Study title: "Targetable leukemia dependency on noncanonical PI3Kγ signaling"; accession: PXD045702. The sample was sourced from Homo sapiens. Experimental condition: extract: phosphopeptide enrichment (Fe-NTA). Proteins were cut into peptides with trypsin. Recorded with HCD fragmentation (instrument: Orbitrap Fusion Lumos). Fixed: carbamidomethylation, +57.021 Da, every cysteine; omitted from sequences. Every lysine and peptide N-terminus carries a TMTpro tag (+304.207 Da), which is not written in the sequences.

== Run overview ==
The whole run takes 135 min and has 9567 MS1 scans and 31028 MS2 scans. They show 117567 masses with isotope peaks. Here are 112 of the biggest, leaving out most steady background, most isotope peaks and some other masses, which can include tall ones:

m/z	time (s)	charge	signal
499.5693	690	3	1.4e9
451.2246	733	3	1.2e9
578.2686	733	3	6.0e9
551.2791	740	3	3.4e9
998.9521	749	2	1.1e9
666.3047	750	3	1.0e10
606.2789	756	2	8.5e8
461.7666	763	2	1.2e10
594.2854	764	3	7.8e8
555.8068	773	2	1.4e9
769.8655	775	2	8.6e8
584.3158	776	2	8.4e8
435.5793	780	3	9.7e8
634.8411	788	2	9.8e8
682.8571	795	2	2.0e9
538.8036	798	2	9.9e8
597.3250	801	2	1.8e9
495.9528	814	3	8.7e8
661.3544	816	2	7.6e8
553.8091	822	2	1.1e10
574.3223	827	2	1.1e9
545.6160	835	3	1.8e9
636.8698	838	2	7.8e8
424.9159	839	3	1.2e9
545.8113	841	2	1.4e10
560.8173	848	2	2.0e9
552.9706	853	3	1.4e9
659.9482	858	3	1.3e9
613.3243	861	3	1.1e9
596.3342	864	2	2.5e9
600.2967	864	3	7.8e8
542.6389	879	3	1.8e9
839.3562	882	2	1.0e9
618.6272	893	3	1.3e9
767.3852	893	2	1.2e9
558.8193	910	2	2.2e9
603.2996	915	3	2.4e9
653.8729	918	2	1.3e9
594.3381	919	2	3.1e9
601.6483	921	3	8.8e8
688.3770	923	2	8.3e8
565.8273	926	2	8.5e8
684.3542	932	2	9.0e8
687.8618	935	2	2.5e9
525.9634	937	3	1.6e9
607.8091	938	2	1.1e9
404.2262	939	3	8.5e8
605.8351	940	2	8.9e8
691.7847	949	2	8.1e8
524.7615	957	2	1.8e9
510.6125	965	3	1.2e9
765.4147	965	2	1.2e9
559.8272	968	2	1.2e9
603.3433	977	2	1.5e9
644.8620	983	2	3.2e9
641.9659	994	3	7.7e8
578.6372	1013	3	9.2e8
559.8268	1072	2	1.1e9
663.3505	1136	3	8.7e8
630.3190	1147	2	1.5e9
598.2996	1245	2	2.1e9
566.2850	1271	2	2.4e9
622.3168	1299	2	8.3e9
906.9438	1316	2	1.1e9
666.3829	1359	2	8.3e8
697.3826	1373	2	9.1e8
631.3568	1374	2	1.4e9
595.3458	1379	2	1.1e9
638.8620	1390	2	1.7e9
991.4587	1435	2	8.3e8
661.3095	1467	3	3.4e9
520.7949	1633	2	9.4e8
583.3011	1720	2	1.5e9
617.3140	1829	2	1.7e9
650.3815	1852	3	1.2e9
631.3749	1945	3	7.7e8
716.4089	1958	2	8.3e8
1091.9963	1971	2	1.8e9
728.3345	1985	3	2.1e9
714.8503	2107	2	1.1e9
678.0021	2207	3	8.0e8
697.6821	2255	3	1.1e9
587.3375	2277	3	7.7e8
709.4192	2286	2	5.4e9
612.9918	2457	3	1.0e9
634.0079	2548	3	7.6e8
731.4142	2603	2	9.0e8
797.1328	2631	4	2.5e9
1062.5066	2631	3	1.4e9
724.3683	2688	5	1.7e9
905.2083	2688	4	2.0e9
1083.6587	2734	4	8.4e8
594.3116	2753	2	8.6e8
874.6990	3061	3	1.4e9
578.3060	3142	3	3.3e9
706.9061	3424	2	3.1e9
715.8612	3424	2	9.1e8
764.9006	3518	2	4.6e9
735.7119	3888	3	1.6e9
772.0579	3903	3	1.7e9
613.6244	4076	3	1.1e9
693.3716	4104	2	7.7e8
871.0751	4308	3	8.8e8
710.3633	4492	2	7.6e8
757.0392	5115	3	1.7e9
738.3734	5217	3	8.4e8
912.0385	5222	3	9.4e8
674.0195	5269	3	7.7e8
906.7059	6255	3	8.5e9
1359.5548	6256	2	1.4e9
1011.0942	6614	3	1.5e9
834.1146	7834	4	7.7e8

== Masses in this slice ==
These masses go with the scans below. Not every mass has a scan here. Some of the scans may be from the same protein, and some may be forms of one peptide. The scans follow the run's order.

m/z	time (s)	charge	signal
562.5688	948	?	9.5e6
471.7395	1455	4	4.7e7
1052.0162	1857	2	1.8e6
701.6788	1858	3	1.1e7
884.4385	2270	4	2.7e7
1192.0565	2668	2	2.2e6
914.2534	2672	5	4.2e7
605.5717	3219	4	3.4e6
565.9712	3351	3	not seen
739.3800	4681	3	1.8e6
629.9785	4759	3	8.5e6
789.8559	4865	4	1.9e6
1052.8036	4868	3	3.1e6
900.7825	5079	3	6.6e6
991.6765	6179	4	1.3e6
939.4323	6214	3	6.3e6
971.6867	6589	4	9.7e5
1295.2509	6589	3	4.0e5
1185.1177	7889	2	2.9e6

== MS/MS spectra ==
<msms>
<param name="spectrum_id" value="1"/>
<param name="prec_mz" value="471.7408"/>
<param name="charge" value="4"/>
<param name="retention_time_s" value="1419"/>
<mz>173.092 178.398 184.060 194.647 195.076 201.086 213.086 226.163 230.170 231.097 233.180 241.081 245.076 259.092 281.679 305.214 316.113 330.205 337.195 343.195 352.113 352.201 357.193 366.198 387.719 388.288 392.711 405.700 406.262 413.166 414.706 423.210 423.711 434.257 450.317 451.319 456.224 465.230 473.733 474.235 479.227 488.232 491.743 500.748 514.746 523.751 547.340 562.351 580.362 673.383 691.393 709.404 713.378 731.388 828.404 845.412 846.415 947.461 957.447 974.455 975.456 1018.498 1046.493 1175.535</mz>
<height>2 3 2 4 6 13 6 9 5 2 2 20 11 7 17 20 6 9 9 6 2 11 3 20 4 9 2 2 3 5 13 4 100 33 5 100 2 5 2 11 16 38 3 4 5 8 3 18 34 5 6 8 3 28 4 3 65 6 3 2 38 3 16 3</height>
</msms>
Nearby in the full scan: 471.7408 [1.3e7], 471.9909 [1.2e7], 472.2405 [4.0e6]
Interpretation: EIS(-18.01)DDEAEEEK
Reliability: 0.85
Other candidates: none found
From: Heat shock protein HSP 90-beta (HSP90AB1, P08238) (or a close relative)
Matched peaks:
ion	m/z
internal EA-CO	173.09
internal EA	201.09
y1++	226.16
internal EE-CO	231.10
internal EE-H2O	241.08
internal DE	245.08
internal EE	259.09
y2-H2O++	281.68
tag ion	305.21
internal DEA	316.11
a1	406.26
internal IS(-18.01)DD	413.17
b1	434.26
y1	451.32
b2	547.34
y2-H2O	562.35
y2	580.36
y3-H2O	691.39
y3	709.40
b4-H2O	713.38
b4	731.39
b5-H2O	828.40
b5	846.42
a6	947.46
b6-H2O	957.45
b6	975.46
a7	1018.50
b7	1046.49
b8	1175.54

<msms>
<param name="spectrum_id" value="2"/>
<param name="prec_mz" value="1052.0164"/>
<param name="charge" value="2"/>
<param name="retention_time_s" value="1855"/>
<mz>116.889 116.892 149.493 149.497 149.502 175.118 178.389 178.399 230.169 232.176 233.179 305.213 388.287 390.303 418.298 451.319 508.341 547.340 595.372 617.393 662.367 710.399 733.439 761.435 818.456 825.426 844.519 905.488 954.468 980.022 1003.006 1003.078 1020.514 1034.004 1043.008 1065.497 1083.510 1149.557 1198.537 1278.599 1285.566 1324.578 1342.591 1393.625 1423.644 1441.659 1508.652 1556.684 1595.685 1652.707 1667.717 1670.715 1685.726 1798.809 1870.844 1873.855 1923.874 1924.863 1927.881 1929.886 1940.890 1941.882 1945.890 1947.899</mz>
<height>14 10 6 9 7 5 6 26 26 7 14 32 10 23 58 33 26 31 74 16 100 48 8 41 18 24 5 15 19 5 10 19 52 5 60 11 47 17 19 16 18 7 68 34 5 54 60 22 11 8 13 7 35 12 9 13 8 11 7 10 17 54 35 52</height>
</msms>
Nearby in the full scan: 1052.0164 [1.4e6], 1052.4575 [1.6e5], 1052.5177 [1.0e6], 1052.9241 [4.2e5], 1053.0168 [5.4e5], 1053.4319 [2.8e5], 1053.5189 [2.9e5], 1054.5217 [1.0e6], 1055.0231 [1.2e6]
Interpretation: IEDVGSDEEDDSGK
Reliability: 0.99
Other candidates: none found
From: Heat shock protein HSP 90-beta (HSP90AB1, P08238) (or a close relative)
Matched peaks:
ion	m/z
tag ion	305.21
a1	390.30
b1	418.30
y1	451.32
y2	508.34
b2	547.34
y3	595.37
b3	662.37
y4	710.40
a4	733.44
b4	761.44
b5	818.46
y5	825.43
b6	905.49
y6	954.47
b7	1020.51
parent-H2O++	1043.01
y7-H2O	1065.50
y7	1083.51
b8	1149.56
y8	1198.54
b9	1278.60
y9	1285.57
y10-H2O	1324.58
y10	1342.59
b10	1393.63
y11-H2O	1423.64
y11	1441.66
b11	1508.65
y12	1556.68
b12	1595.69
b13	1652.71
y13-H2O	1667.72
y13	1685.73

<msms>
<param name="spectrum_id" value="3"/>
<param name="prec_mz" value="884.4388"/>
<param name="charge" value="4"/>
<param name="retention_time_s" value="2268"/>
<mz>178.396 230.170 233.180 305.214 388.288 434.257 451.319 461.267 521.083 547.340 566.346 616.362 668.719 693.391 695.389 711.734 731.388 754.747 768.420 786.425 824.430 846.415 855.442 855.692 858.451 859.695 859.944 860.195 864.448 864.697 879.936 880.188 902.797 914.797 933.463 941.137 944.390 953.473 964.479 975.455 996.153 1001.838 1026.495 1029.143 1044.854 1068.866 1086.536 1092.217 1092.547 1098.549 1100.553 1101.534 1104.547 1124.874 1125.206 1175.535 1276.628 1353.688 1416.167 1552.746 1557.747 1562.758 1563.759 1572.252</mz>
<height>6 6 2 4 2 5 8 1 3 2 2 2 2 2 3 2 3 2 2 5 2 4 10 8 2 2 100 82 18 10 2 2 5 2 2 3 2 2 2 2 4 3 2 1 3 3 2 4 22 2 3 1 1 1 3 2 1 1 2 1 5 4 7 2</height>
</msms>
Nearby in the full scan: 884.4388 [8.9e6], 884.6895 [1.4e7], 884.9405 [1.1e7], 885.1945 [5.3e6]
Against scan 1, the neutral mass is about 1650.79 Da heavier. Recurring here: that scan's b1, b2 and y1.
Interpretation: EIS(+79.97)DDEAEEEKGEKEEEDK
Reliability: 0.99
Other candidates: none found
From: Heat shock protein HSP 90-beta (HSP90AB1, P08238) (or a close relative)
Matched peaks:
ion	m/z
tag ion	305.21
b1	434.26
y1	451.32
b2	547.34
y2	566.35
b3-H3PO4	616.36
y9+++	668.72
y6++	693.39
y3	695.39
y10+++	711.73
b4-H3PO4	731.39
y11+++	754.75
y8++	786.43
y4	824.43
b5-H3PO4	846.42
parent-H3PO4++++	859.94
parent-H3PO4++++ isotope	860.20
y14+++	864.45
parent-H2O++++	879.94
parent-NH3++++	880.19
y15+++	902.80
b11-H3PO4++	933.46
y16+++	941.14
b5	944.39
y5	953.47
b6-H3PO4	975.46
b13-H3PO4++	1026.50
b8-H3PO4	1175.54
y15++	1353.69

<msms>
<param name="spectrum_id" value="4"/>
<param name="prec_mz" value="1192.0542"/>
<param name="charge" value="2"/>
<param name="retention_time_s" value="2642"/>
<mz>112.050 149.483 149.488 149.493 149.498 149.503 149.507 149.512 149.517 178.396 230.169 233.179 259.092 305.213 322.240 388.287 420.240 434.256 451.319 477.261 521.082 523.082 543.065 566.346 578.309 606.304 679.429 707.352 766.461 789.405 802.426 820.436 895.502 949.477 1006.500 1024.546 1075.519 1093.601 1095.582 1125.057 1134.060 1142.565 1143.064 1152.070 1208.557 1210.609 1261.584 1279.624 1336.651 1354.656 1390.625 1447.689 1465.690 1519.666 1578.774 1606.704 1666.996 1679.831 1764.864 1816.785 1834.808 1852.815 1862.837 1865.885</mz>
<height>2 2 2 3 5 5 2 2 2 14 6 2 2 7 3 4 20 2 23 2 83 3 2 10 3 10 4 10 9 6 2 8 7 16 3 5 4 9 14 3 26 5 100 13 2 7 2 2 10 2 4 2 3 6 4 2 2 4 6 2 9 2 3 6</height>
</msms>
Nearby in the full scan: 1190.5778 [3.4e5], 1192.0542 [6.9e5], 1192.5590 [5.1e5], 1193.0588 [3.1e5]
Interpretation: DGETLEGS(+79.97)DAEESLDK
Reliability: 0.99
Other candidates: none found
From: Chromodomain-helicase-DNA-binding protein 7 (CHD7, Q9P2D1)
Matched peaks:
ion	m/z
internal EE	259.09
tag ion	305.21
b1	420.24
y1	451.32
b2	477.26
y2	566.35
a3	578.31
b3	606.30
y3	679.43
b4	707.35
y4	766.46
b5-H2O	802.43
b5	820.44
y5	895.50
b6	949.48
b7	1006.50
y6	1024.55
b8-H3PO4	1075.52
y7	1095.58
parent-H3PO4++	1143.06
y8	1210.61
b10-H3PO4	1261.58
y9-H3PO4	1279.62
y10-H3PO4	1336.65
b11-H3PO4	1390.63
y11-H3PO4	1465.69
b12-H3PO4	1519.67
y12-H3PO4	1578.77
b13-H3PO4	1606.70
y13-H3PO4	1679.83
b15-H3PO4	1834.81
y15-H3PO4	1865.89

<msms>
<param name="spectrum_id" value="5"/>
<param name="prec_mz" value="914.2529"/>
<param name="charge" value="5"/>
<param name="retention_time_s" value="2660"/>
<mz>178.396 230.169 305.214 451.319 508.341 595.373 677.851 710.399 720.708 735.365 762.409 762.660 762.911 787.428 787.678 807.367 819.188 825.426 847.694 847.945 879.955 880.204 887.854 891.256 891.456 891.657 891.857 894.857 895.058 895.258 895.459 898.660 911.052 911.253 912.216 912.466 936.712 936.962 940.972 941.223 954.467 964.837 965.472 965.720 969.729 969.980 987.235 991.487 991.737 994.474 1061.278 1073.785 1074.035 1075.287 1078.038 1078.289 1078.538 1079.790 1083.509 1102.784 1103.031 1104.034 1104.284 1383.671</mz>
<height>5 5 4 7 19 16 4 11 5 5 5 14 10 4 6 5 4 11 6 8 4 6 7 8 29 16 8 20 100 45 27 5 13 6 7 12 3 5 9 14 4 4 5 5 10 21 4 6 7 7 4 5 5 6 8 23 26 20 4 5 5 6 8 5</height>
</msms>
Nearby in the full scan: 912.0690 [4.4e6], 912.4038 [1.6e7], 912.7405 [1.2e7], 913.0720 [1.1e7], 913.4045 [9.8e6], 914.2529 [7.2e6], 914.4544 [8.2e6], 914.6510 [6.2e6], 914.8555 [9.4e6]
Relative to scan 2, this peptide measures about 2464.21 Da heavier. Shared peaks include scan 2's y1, y2, y3, y4, y5, y6 and y7.
Interpretation: EEEDKDDEEKPKIEDVGS(+79.97)DEEDDSGK
Reliability: 0.90
Other candidates: none found
From: Heat shock protein HSP 90-beta (HSP90AB1, P08238)
Matched peaks:
ion	m/z
tag ion	305.21
y1	451.32
y2	508.34
y3	595.37
b6++	677.85
y4	710.40
b10+++	720.71
b7++	735.37
b4	807.37
y5	825.43
y6	954.47
y7	1083.51

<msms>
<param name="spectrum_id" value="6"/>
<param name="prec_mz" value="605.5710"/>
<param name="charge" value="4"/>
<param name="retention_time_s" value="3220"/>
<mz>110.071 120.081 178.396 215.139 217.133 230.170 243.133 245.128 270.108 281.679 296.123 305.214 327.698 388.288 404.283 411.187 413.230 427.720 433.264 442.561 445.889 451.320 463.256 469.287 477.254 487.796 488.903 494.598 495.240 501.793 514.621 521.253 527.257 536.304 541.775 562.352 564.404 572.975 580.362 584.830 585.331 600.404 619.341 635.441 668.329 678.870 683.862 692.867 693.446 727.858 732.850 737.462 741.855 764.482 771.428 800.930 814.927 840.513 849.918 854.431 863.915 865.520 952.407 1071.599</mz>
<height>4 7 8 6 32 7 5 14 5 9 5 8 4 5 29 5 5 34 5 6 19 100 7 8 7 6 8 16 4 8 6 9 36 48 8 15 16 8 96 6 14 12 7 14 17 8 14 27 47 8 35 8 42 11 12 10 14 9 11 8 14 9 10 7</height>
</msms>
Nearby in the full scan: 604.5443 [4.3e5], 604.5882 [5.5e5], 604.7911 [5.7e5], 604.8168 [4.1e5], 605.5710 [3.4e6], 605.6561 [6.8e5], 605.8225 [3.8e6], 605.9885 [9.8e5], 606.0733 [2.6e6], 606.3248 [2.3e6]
Interpretation: VPVHQHS(+79.97)PSEPFLEK
Reliability: 0.99
Other candidates: none found
From: Chromodomain-helicase-DNA-binding protein 7 (CHD7, Q9P2D1)
Matched peaks:
ion	m/z
immonium H	110.07
immonium F	120.08
internal LE-CO	215.14
internal PF-CO	217.13
internal LE	243.13
internal PF	245.13
y2-H2O++	281.68
tag ion	305.21
b1	404.28
internal PSEP	411.19
b5++	433.26
y1	451.32
y5++	469.29
b6++	501.79
b11+++	527.26
b7-H3PO4++	536.30
y2-H2O	562.35
y2	580.36
b8-H3PO4++	584.83
b3	600.40
b9-H2O++	668.33
b10-H3PO4++	692.87
y3	693.45
b10-H2O++	732.85
b4	737.46
b10++	741.86
b12-H3PO4++	814.93
y4	840.51
b12++	863.92
b5	865.52
b7-H3PO4	1071.60

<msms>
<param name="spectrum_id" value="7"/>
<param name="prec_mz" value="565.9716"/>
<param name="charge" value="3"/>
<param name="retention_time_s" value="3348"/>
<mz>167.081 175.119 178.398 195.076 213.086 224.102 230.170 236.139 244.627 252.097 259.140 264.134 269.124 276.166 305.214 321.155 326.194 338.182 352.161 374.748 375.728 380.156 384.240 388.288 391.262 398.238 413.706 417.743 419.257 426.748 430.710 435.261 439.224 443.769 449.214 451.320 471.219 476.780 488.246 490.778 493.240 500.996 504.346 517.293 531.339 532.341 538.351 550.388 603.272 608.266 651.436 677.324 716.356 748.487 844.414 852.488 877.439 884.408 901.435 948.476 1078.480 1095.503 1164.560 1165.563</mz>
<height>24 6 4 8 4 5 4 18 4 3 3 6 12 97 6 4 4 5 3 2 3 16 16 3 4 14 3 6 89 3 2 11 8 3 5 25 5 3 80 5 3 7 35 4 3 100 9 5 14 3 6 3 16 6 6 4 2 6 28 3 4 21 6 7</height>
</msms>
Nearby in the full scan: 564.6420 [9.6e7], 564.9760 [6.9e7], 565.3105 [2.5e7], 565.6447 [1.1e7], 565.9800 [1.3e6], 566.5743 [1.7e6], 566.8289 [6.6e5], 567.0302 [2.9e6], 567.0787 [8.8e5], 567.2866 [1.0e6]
Interpretation: NIPS(-18.01)PGQLDPDTR
Reliability: 0.85
Other candidates: none found
From: Chromodomain-helicase-DNA-binding protein 7 (CHD7, Q9P2D1)
Matched peaks:
ion	m/z
internal PS(-18.01)	167.08
y1	175.12
internal DP	213.09
internal S(-18.01)PG	224.10
y4++	244.63
y2-NH3	259.14
internal PS(-18.01)P	264.13
y2	276.17
tag ion	305.21
internal PS(-18.01)PG	321.16
internal S(-18.01)PGQ	352.16
a1	391.26
y7-H2O++	413.71
b1	419.26
internal PS(-18.01)PGQ	449.21
y4-NH3	471.22
y4	488.25
a2	504.35
b2	532.34
y5	603.27
y6	716.36
y7	844.41
b6	852.49
y8-NH3	884.41
y8	901.44
y11	1164.56
y11 isotope	1165.56

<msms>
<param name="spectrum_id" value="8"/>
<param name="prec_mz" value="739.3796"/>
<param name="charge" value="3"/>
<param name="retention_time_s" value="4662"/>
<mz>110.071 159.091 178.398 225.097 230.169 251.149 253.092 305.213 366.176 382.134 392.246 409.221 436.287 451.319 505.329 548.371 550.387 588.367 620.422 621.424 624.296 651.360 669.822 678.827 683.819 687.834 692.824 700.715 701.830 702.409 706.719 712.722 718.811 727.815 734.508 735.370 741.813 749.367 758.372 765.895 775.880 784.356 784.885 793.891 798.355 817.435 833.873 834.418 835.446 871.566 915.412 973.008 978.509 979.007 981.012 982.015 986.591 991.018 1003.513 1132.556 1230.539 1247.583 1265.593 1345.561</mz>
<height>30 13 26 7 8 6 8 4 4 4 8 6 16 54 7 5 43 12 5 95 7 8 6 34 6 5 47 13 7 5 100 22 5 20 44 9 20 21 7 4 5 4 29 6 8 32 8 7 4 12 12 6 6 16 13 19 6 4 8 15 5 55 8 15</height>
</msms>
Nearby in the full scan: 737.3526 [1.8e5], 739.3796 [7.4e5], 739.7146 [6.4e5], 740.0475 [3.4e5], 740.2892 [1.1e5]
Interpretation: SLT(+79.97)NDWEDHLAVK
Reliability: 0.98
Other candidates: none found
From: Heat shock protein HSP 90-beta (HSP90AB1, P08238) (or a close relative)
Matched peaks:
ion	m/z
immonium H	110.07
immonium W	159.09
internal DH-CO	225.10
internal HL	251.15
internal DH	253.09
tag ion	305.21
internal DHL	366.18
internal EDH	382.13
b1	392.25
y5++	436.29
y1	451.32
b2	505.33
y2	550.39
b3-H3PO4	588.37
y3	621.42
y8++	651.36
b9-H3PO4++	692.82
b4-H3PO4	702.41
parent-H3PO4+++	706.72
y4	734.51
b9++	741.81
b10-H3PO4++	749.37
y10++	765.90
b11-H3PO4++	784.89
b10++	798.36
b5-H3PO4	817.44
b11++	833.87
b12-H3PO4++	834.42
y5	871.57
b5	915.41
y6	986.59
b6-H3PO4	1003.51
b7-H3PO4	1132.56
b7	1230.54
b8-H3PO4	1247.58
b8	1345.56

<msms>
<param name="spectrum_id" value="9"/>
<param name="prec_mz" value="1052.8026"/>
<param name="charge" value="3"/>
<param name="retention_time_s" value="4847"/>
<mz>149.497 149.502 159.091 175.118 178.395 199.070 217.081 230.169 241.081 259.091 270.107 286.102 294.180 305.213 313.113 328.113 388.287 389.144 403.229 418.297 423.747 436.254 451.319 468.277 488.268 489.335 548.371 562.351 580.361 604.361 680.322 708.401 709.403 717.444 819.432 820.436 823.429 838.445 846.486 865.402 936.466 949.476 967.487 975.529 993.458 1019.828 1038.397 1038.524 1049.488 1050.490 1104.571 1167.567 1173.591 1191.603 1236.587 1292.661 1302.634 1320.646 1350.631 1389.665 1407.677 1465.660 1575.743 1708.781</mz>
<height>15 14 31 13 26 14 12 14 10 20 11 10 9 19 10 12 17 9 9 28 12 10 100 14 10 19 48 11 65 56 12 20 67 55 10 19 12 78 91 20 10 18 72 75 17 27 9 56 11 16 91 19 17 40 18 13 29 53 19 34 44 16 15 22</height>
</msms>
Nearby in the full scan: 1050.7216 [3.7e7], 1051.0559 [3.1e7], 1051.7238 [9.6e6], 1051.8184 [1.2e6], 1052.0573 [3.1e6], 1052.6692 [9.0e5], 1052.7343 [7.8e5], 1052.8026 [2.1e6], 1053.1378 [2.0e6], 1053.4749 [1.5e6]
Interpretation: LADLEEESESWDNS(+79.97)EAEEEEK
Reliability: 0.99
Other candidates: none found
From: Folliculin (FLCN, Q8NFG4)
Matched peaks:
ion	m/z
immonium W	159.09
internal ES-H2O	199.07
internal ES	217.08
internal EE-H2O	241.08
internal EE	259.09
tag ion	305.21
internal SWD	389.14
b1	418.30
y1	451.32
b2	489.34
y2-H2O	562.35
y2	580.36
b3	604.36
y3	709.40
b4	717.44
y4-H2O	820.44
y4	838.45
b5	846.49
y5-H2O	949.48
y5	967.49
b6	975.53
y6	1038.52
b7	1104.57
y7	1167.57
b8-H2O	1173.59
b8	1191.60
y8-H3PO4	1236.59
b9-H2O	1302.63
b9	1320.65
y9-H3PO4	1350.63
b10-H2O	1389.67
b10	1407.68
y10-H3PO4	1465.66
b11-H2O	1575.74
b12	1708.78

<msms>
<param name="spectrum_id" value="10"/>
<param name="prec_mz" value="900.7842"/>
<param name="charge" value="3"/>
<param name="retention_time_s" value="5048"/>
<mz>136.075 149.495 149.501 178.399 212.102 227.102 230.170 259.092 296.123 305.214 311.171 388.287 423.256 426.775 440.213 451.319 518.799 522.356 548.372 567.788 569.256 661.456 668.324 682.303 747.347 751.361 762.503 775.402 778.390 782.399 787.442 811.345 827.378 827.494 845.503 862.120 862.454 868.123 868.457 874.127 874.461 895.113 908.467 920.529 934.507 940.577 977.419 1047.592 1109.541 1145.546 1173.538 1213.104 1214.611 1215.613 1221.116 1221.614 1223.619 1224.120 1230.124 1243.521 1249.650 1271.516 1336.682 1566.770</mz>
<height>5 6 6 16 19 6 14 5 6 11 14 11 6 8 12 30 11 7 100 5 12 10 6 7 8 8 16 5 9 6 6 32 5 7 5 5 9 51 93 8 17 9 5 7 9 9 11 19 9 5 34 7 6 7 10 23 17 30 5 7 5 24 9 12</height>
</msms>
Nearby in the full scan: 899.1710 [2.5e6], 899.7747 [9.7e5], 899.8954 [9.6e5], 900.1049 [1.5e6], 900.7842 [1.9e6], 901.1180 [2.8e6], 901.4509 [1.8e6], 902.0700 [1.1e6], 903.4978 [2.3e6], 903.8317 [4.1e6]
Interpretation: KDS(+79.97)DTESSDLFTNLNLGR
Reliability: 0.90
Other candidates: none found
From: Zinc finger protein 330 (ZNF330, Q9Y3S2)
Matched peaks:
ion	m/z
tag ion	305.21
b2++	426.78
b4-H3PO4++	518.80
b4++	567.79
b9-H3PO4++	778.39
y7	787.44
b9++	827.38
parent-H3PO4+++	868.12
parent-H3PO4+++ isotope	868.46
parent-NH3+++	895.11
b11-H3PO4++	908.47
y8	934.51
y9	1047.59
y11	1249.65
y12	1336.68
y14	1566.77

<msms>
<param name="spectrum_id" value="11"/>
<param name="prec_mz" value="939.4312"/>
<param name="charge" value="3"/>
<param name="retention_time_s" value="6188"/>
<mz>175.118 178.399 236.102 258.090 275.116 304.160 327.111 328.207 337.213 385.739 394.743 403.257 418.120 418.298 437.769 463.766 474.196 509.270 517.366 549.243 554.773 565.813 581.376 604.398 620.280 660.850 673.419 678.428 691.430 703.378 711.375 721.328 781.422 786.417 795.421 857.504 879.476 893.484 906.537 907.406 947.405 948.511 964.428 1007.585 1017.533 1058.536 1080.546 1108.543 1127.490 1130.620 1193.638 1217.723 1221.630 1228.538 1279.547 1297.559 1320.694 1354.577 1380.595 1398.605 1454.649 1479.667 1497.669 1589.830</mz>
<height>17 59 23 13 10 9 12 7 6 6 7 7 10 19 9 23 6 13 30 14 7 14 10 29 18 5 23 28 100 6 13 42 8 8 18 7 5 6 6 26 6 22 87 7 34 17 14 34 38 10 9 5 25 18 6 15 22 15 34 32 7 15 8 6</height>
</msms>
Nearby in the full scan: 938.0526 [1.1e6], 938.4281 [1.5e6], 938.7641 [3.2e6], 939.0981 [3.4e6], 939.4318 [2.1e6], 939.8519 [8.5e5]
Interpretation: LVSSPCCIVTS(+79.97)TYGWTANMER
Reliability: 0.95
Other candidates: none found
From: Heat shock protein HSP 90-beta (HSP90AB1, P08238)
Matched peaks:
ion	m/z
y1	175.12
internal PC	258.09
y2	304.16
internal PCC	418.12
b1	418.30
b2	517.37
y4	549.24
b3	604.40
y5	620.28
b4-H2O	673.42
b4	691.43
y6	721.33
y7	907.41
y8-NH3	947.41
b6	948.51
y8	964.43
a7	1080.55
b7	1108.54
y9	1127.49
a8	1193.64
b8	1221.63
y10	1228.54
y11-H3PO4	1297.56
b9	1320.69
y12-H3PO4	1398.61
y13-H3PO4	1497.67

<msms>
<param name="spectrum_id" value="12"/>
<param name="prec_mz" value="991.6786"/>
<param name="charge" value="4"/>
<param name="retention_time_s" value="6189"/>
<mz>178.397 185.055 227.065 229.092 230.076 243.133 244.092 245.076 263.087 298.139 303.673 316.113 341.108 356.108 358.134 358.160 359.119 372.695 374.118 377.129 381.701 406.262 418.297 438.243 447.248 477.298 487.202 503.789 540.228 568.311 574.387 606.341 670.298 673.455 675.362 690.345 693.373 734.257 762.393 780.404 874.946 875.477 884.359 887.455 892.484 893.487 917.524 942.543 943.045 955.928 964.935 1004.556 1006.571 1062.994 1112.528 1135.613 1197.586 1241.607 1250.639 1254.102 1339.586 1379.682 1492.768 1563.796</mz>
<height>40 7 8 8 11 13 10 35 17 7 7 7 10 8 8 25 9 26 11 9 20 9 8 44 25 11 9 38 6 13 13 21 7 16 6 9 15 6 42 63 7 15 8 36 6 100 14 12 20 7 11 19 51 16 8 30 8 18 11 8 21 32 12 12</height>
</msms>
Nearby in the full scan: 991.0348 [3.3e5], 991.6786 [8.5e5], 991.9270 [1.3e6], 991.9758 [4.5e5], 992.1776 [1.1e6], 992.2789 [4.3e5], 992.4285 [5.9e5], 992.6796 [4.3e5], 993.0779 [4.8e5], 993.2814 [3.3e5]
Interpretation: TAESSLLEDEIAQGEELDS(+79.97)LDGGDEIENNENDE
Reliability: 0.90
Other candidates: none found
From: Chromodomain-helicase-DNA-binding protein 7 (CHD7, Q9P2D1)
Matched peaks:
ion	m/z
internal NN	229.09
internal ND	230.08
internal LE	243.13
internal EN	244.09
y2-H2O	245.08
y2	263.09
internal GEE	316.11
internal EDE-H2O	356.11
internal ENN	358.13
internal LED	358.16
y3-H2O	359.12
internal EDE	374.12
y3	377.13
b1	406.26
b2	477.30
internal LEDE	487.20
b3	606.34
b4-H2O	675.36
b4	693.37
y6	734.26
b5-H2O	762.39
b5	780.40
b6-H2O	875.48
b6	893.49
b7	1006.57
b8	1135.61
b9	1250.64
b10	1379.68
b11	1492.77
b12	1563.80

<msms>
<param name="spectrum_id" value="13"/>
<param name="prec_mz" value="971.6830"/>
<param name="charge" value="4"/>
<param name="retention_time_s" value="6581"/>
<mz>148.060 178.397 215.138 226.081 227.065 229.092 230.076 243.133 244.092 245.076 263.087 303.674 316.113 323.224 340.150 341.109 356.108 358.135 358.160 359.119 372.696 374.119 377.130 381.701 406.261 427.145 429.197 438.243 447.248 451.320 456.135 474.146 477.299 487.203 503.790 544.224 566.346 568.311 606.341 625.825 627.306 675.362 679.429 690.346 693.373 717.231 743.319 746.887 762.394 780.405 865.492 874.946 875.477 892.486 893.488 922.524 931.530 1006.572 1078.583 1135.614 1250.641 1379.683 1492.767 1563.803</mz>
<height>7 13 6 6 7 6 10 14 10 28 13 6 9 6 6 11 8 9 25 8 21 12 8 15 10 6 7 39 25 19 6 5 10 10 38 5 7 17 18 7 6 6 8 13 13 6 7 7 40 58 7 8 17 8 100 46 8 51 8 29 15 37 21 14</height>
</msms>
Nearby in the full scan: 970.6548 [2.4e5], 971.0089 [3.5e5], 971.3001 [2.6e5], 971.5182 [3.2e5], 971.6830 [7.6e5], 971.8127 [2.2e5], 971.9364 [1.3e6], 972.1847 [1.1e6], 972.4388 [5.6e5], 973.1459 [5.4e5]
Against scan 12, this peptide measures about 79.98 Da lighter. The peaks in common include that scan's b7, b8, b9, b10, b11, b12, y2 and y3.
Interpretation: TAESSLLEDEIAQGEELDSLDGGDEIENNENDE
Reliability: 0.90
Other candidates: none found
From: Chromodomain-helicase-DNA-binding protein 7 (CHD7, Q9P2D1)
Matched peaks:
ion	m/z
y1	148.06
internal LE-CO	215.14
internal EN-H2O	226.08
internal NN	229.09
internal ND	230.08
internal LE	243.13
internal EN	244.09
y2-H2O	245.08
y2	263.09
internal GEE	316.11
internal LED-H2O	340.15
internal EDE-H2O	356.11
internal ENN	358.14
internal LED	358.16
y3-H2O	359.12
internal EDE	374.12
y3	377.13
b1	406.26
internal DEIA	429.20
b2	477.30
internal LEDE	487.20
b3	606.34
b4-H2O	675.36
b4	693.37
y6-NH3	717.23
b5-H2O	762.39
b5	780.41
a6	865.49
b6-H2O	875.48
b6	893.49
b7	1006.57
b8	1135.61
b9	1250.64
b10	1379.68
b11	1492.77
b12	1563.80

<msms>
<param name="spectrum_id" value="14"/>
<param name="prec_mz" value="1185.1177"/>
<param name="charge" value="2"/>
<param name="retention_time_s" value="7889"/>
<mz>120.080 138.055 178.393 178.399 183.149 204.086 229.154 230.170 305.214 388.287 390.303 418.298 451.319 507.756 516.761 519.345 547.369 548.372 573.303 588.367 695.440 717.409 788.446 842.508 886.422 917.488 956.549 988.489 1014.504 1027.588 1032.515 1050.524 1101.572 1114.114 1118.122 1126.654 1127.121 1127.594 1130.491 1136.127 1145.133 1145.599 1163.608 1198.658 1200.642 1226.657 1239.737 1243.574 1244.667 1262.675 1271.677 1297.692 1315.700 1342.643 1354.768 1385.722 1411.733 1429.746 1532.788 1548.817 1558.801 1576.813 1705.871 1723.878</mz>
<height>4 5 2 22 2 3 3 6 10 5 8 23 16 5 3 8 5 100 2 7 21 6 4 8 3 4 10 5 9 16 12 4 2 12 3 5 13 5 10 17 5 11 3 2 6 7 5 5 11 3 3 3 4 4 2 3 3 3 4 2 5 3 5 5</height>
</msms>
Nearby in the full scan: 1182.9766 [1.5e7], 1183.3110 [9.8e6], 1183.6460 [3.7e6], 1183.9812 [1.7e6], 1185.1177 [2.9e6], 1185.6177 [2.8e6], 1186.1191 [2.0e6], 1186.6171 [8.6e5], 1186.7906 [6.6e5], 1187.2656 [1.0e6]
Interpretation: ITS(+79.97)EAEDLVANFFPK
Reliability: 0.99
Other candidates: none found
From: Proteasome activator complex subunit 3 (PSME3, P61289)
Matched peaks:
ion	m/z
immonium F	120.08
tag ion	305.21
a1	390.30
b1	418.30
y1	451.32
b2	519.35
y2	548.37
b3-H3PO4	588.37
y3	695.44
b4-H3PO4	717.41
b5-H3PO4	788.45
y4	842.51
b5	886.42
b6-H3PO4	917.49
y5	956.55
y6	1027.59
b7-H3PO4	1032.52
y7	1126.65
b7	1130.49
parent-H3PO4++	1136.13
b8-H3PO4	1145.60
y8	1239.74
b8	1243.57
b9-H3PO4	1244.67
b10-H3PO4	1315.70
b9	1342.64
y9	1354.77
b11-H3PO4	1429.75
b12-H3PO4	1576.81
b13-H3PO4	1723.88

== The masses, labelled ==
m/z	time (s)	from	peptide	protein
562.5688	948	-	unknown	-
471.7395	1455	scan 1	EIS(-18.01)DDEAEEEK	HSP90AB1 (or a close relative)
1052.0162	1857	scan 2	IEDVGSDEEDDSGK	HSP90AB1 (or a close relative)
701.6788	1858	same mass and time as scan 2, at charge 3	IEDVGSDEEDDSGK	HSP90AB1 (or a close relative)
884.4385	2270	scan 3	EIS(+79.97)DDEAEEEKGEKEEEDK	HSP90AB1 (or a close relative)
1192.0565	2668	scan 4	DGETLEGS(+79.97)DAEESLDK	CHD7
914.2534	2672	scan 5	EEEDKDDEEKPKIEDVGS(+79.97)DEEDDSGK	HSP90AB1
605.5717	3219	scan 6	VPVHQHS(+79.97)PSEPFLEK	CHD7
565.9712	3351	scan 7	NIPS(-18.01)PGQLDPDTR	CHD7
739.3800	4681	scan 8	SLT(+79.97)NDWEDHLAVK	HSP90AB1 (or a close relative)
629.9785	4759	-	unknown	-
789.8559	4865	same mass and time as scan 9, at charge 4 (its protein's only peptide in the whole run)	LADLEEESESWDNS(+79.97)EAEEEEK	FLCN (rests on one peptide)
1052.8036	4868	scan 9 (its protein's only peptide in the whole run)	LADLEEESESWDNS(+79.97)EAEEEEK	FLCN (rests on one peptide)
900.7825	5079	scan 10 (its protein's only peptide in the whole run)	KDS(+79.97)DTESSDLFTNLNLGR	ZNF330 (rests on one peptide)
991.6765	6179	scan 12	TAESSLLEDEIAQGEELDS(+79.97)LDGGDEIENNENDE	CHD7
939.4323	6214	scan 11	LVSSPCCIVTS(+79.97)TYGWTANMER	HSP90AB1
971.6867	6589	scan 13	TAESSLLEDEIAQGEELDSLDGGDEIENNENDE	CHD7
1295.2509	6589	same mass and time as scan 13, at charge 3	TAESSLLEDEIAQGEELDSLDGGDEIENNENDE	CHD7
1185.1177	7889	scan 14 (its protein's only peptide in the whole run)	ITS(+79.97)EAEDLVANFFPK	PSME3 (rests on one peptide)

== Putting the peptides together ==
- Scans 1, 2, 3, 5, 8 and 11: 6 peptides of Heat shock protein HSP 90-beta (HSP90AB1, P08238). These scans cover residues 224-263, 307-319 and 584-604 of its 724 residues. 4 of the peptides could also come from a close relative.
- Scans 4, 6, 7, 12 and 13: 4 peptides of Chromodomain-helicase-DNA-binding protein 7 (CHD7, Q9P2D1). These scans cover residues 551-565, 2556-2568 and 2949-2997 of its 2997 residues.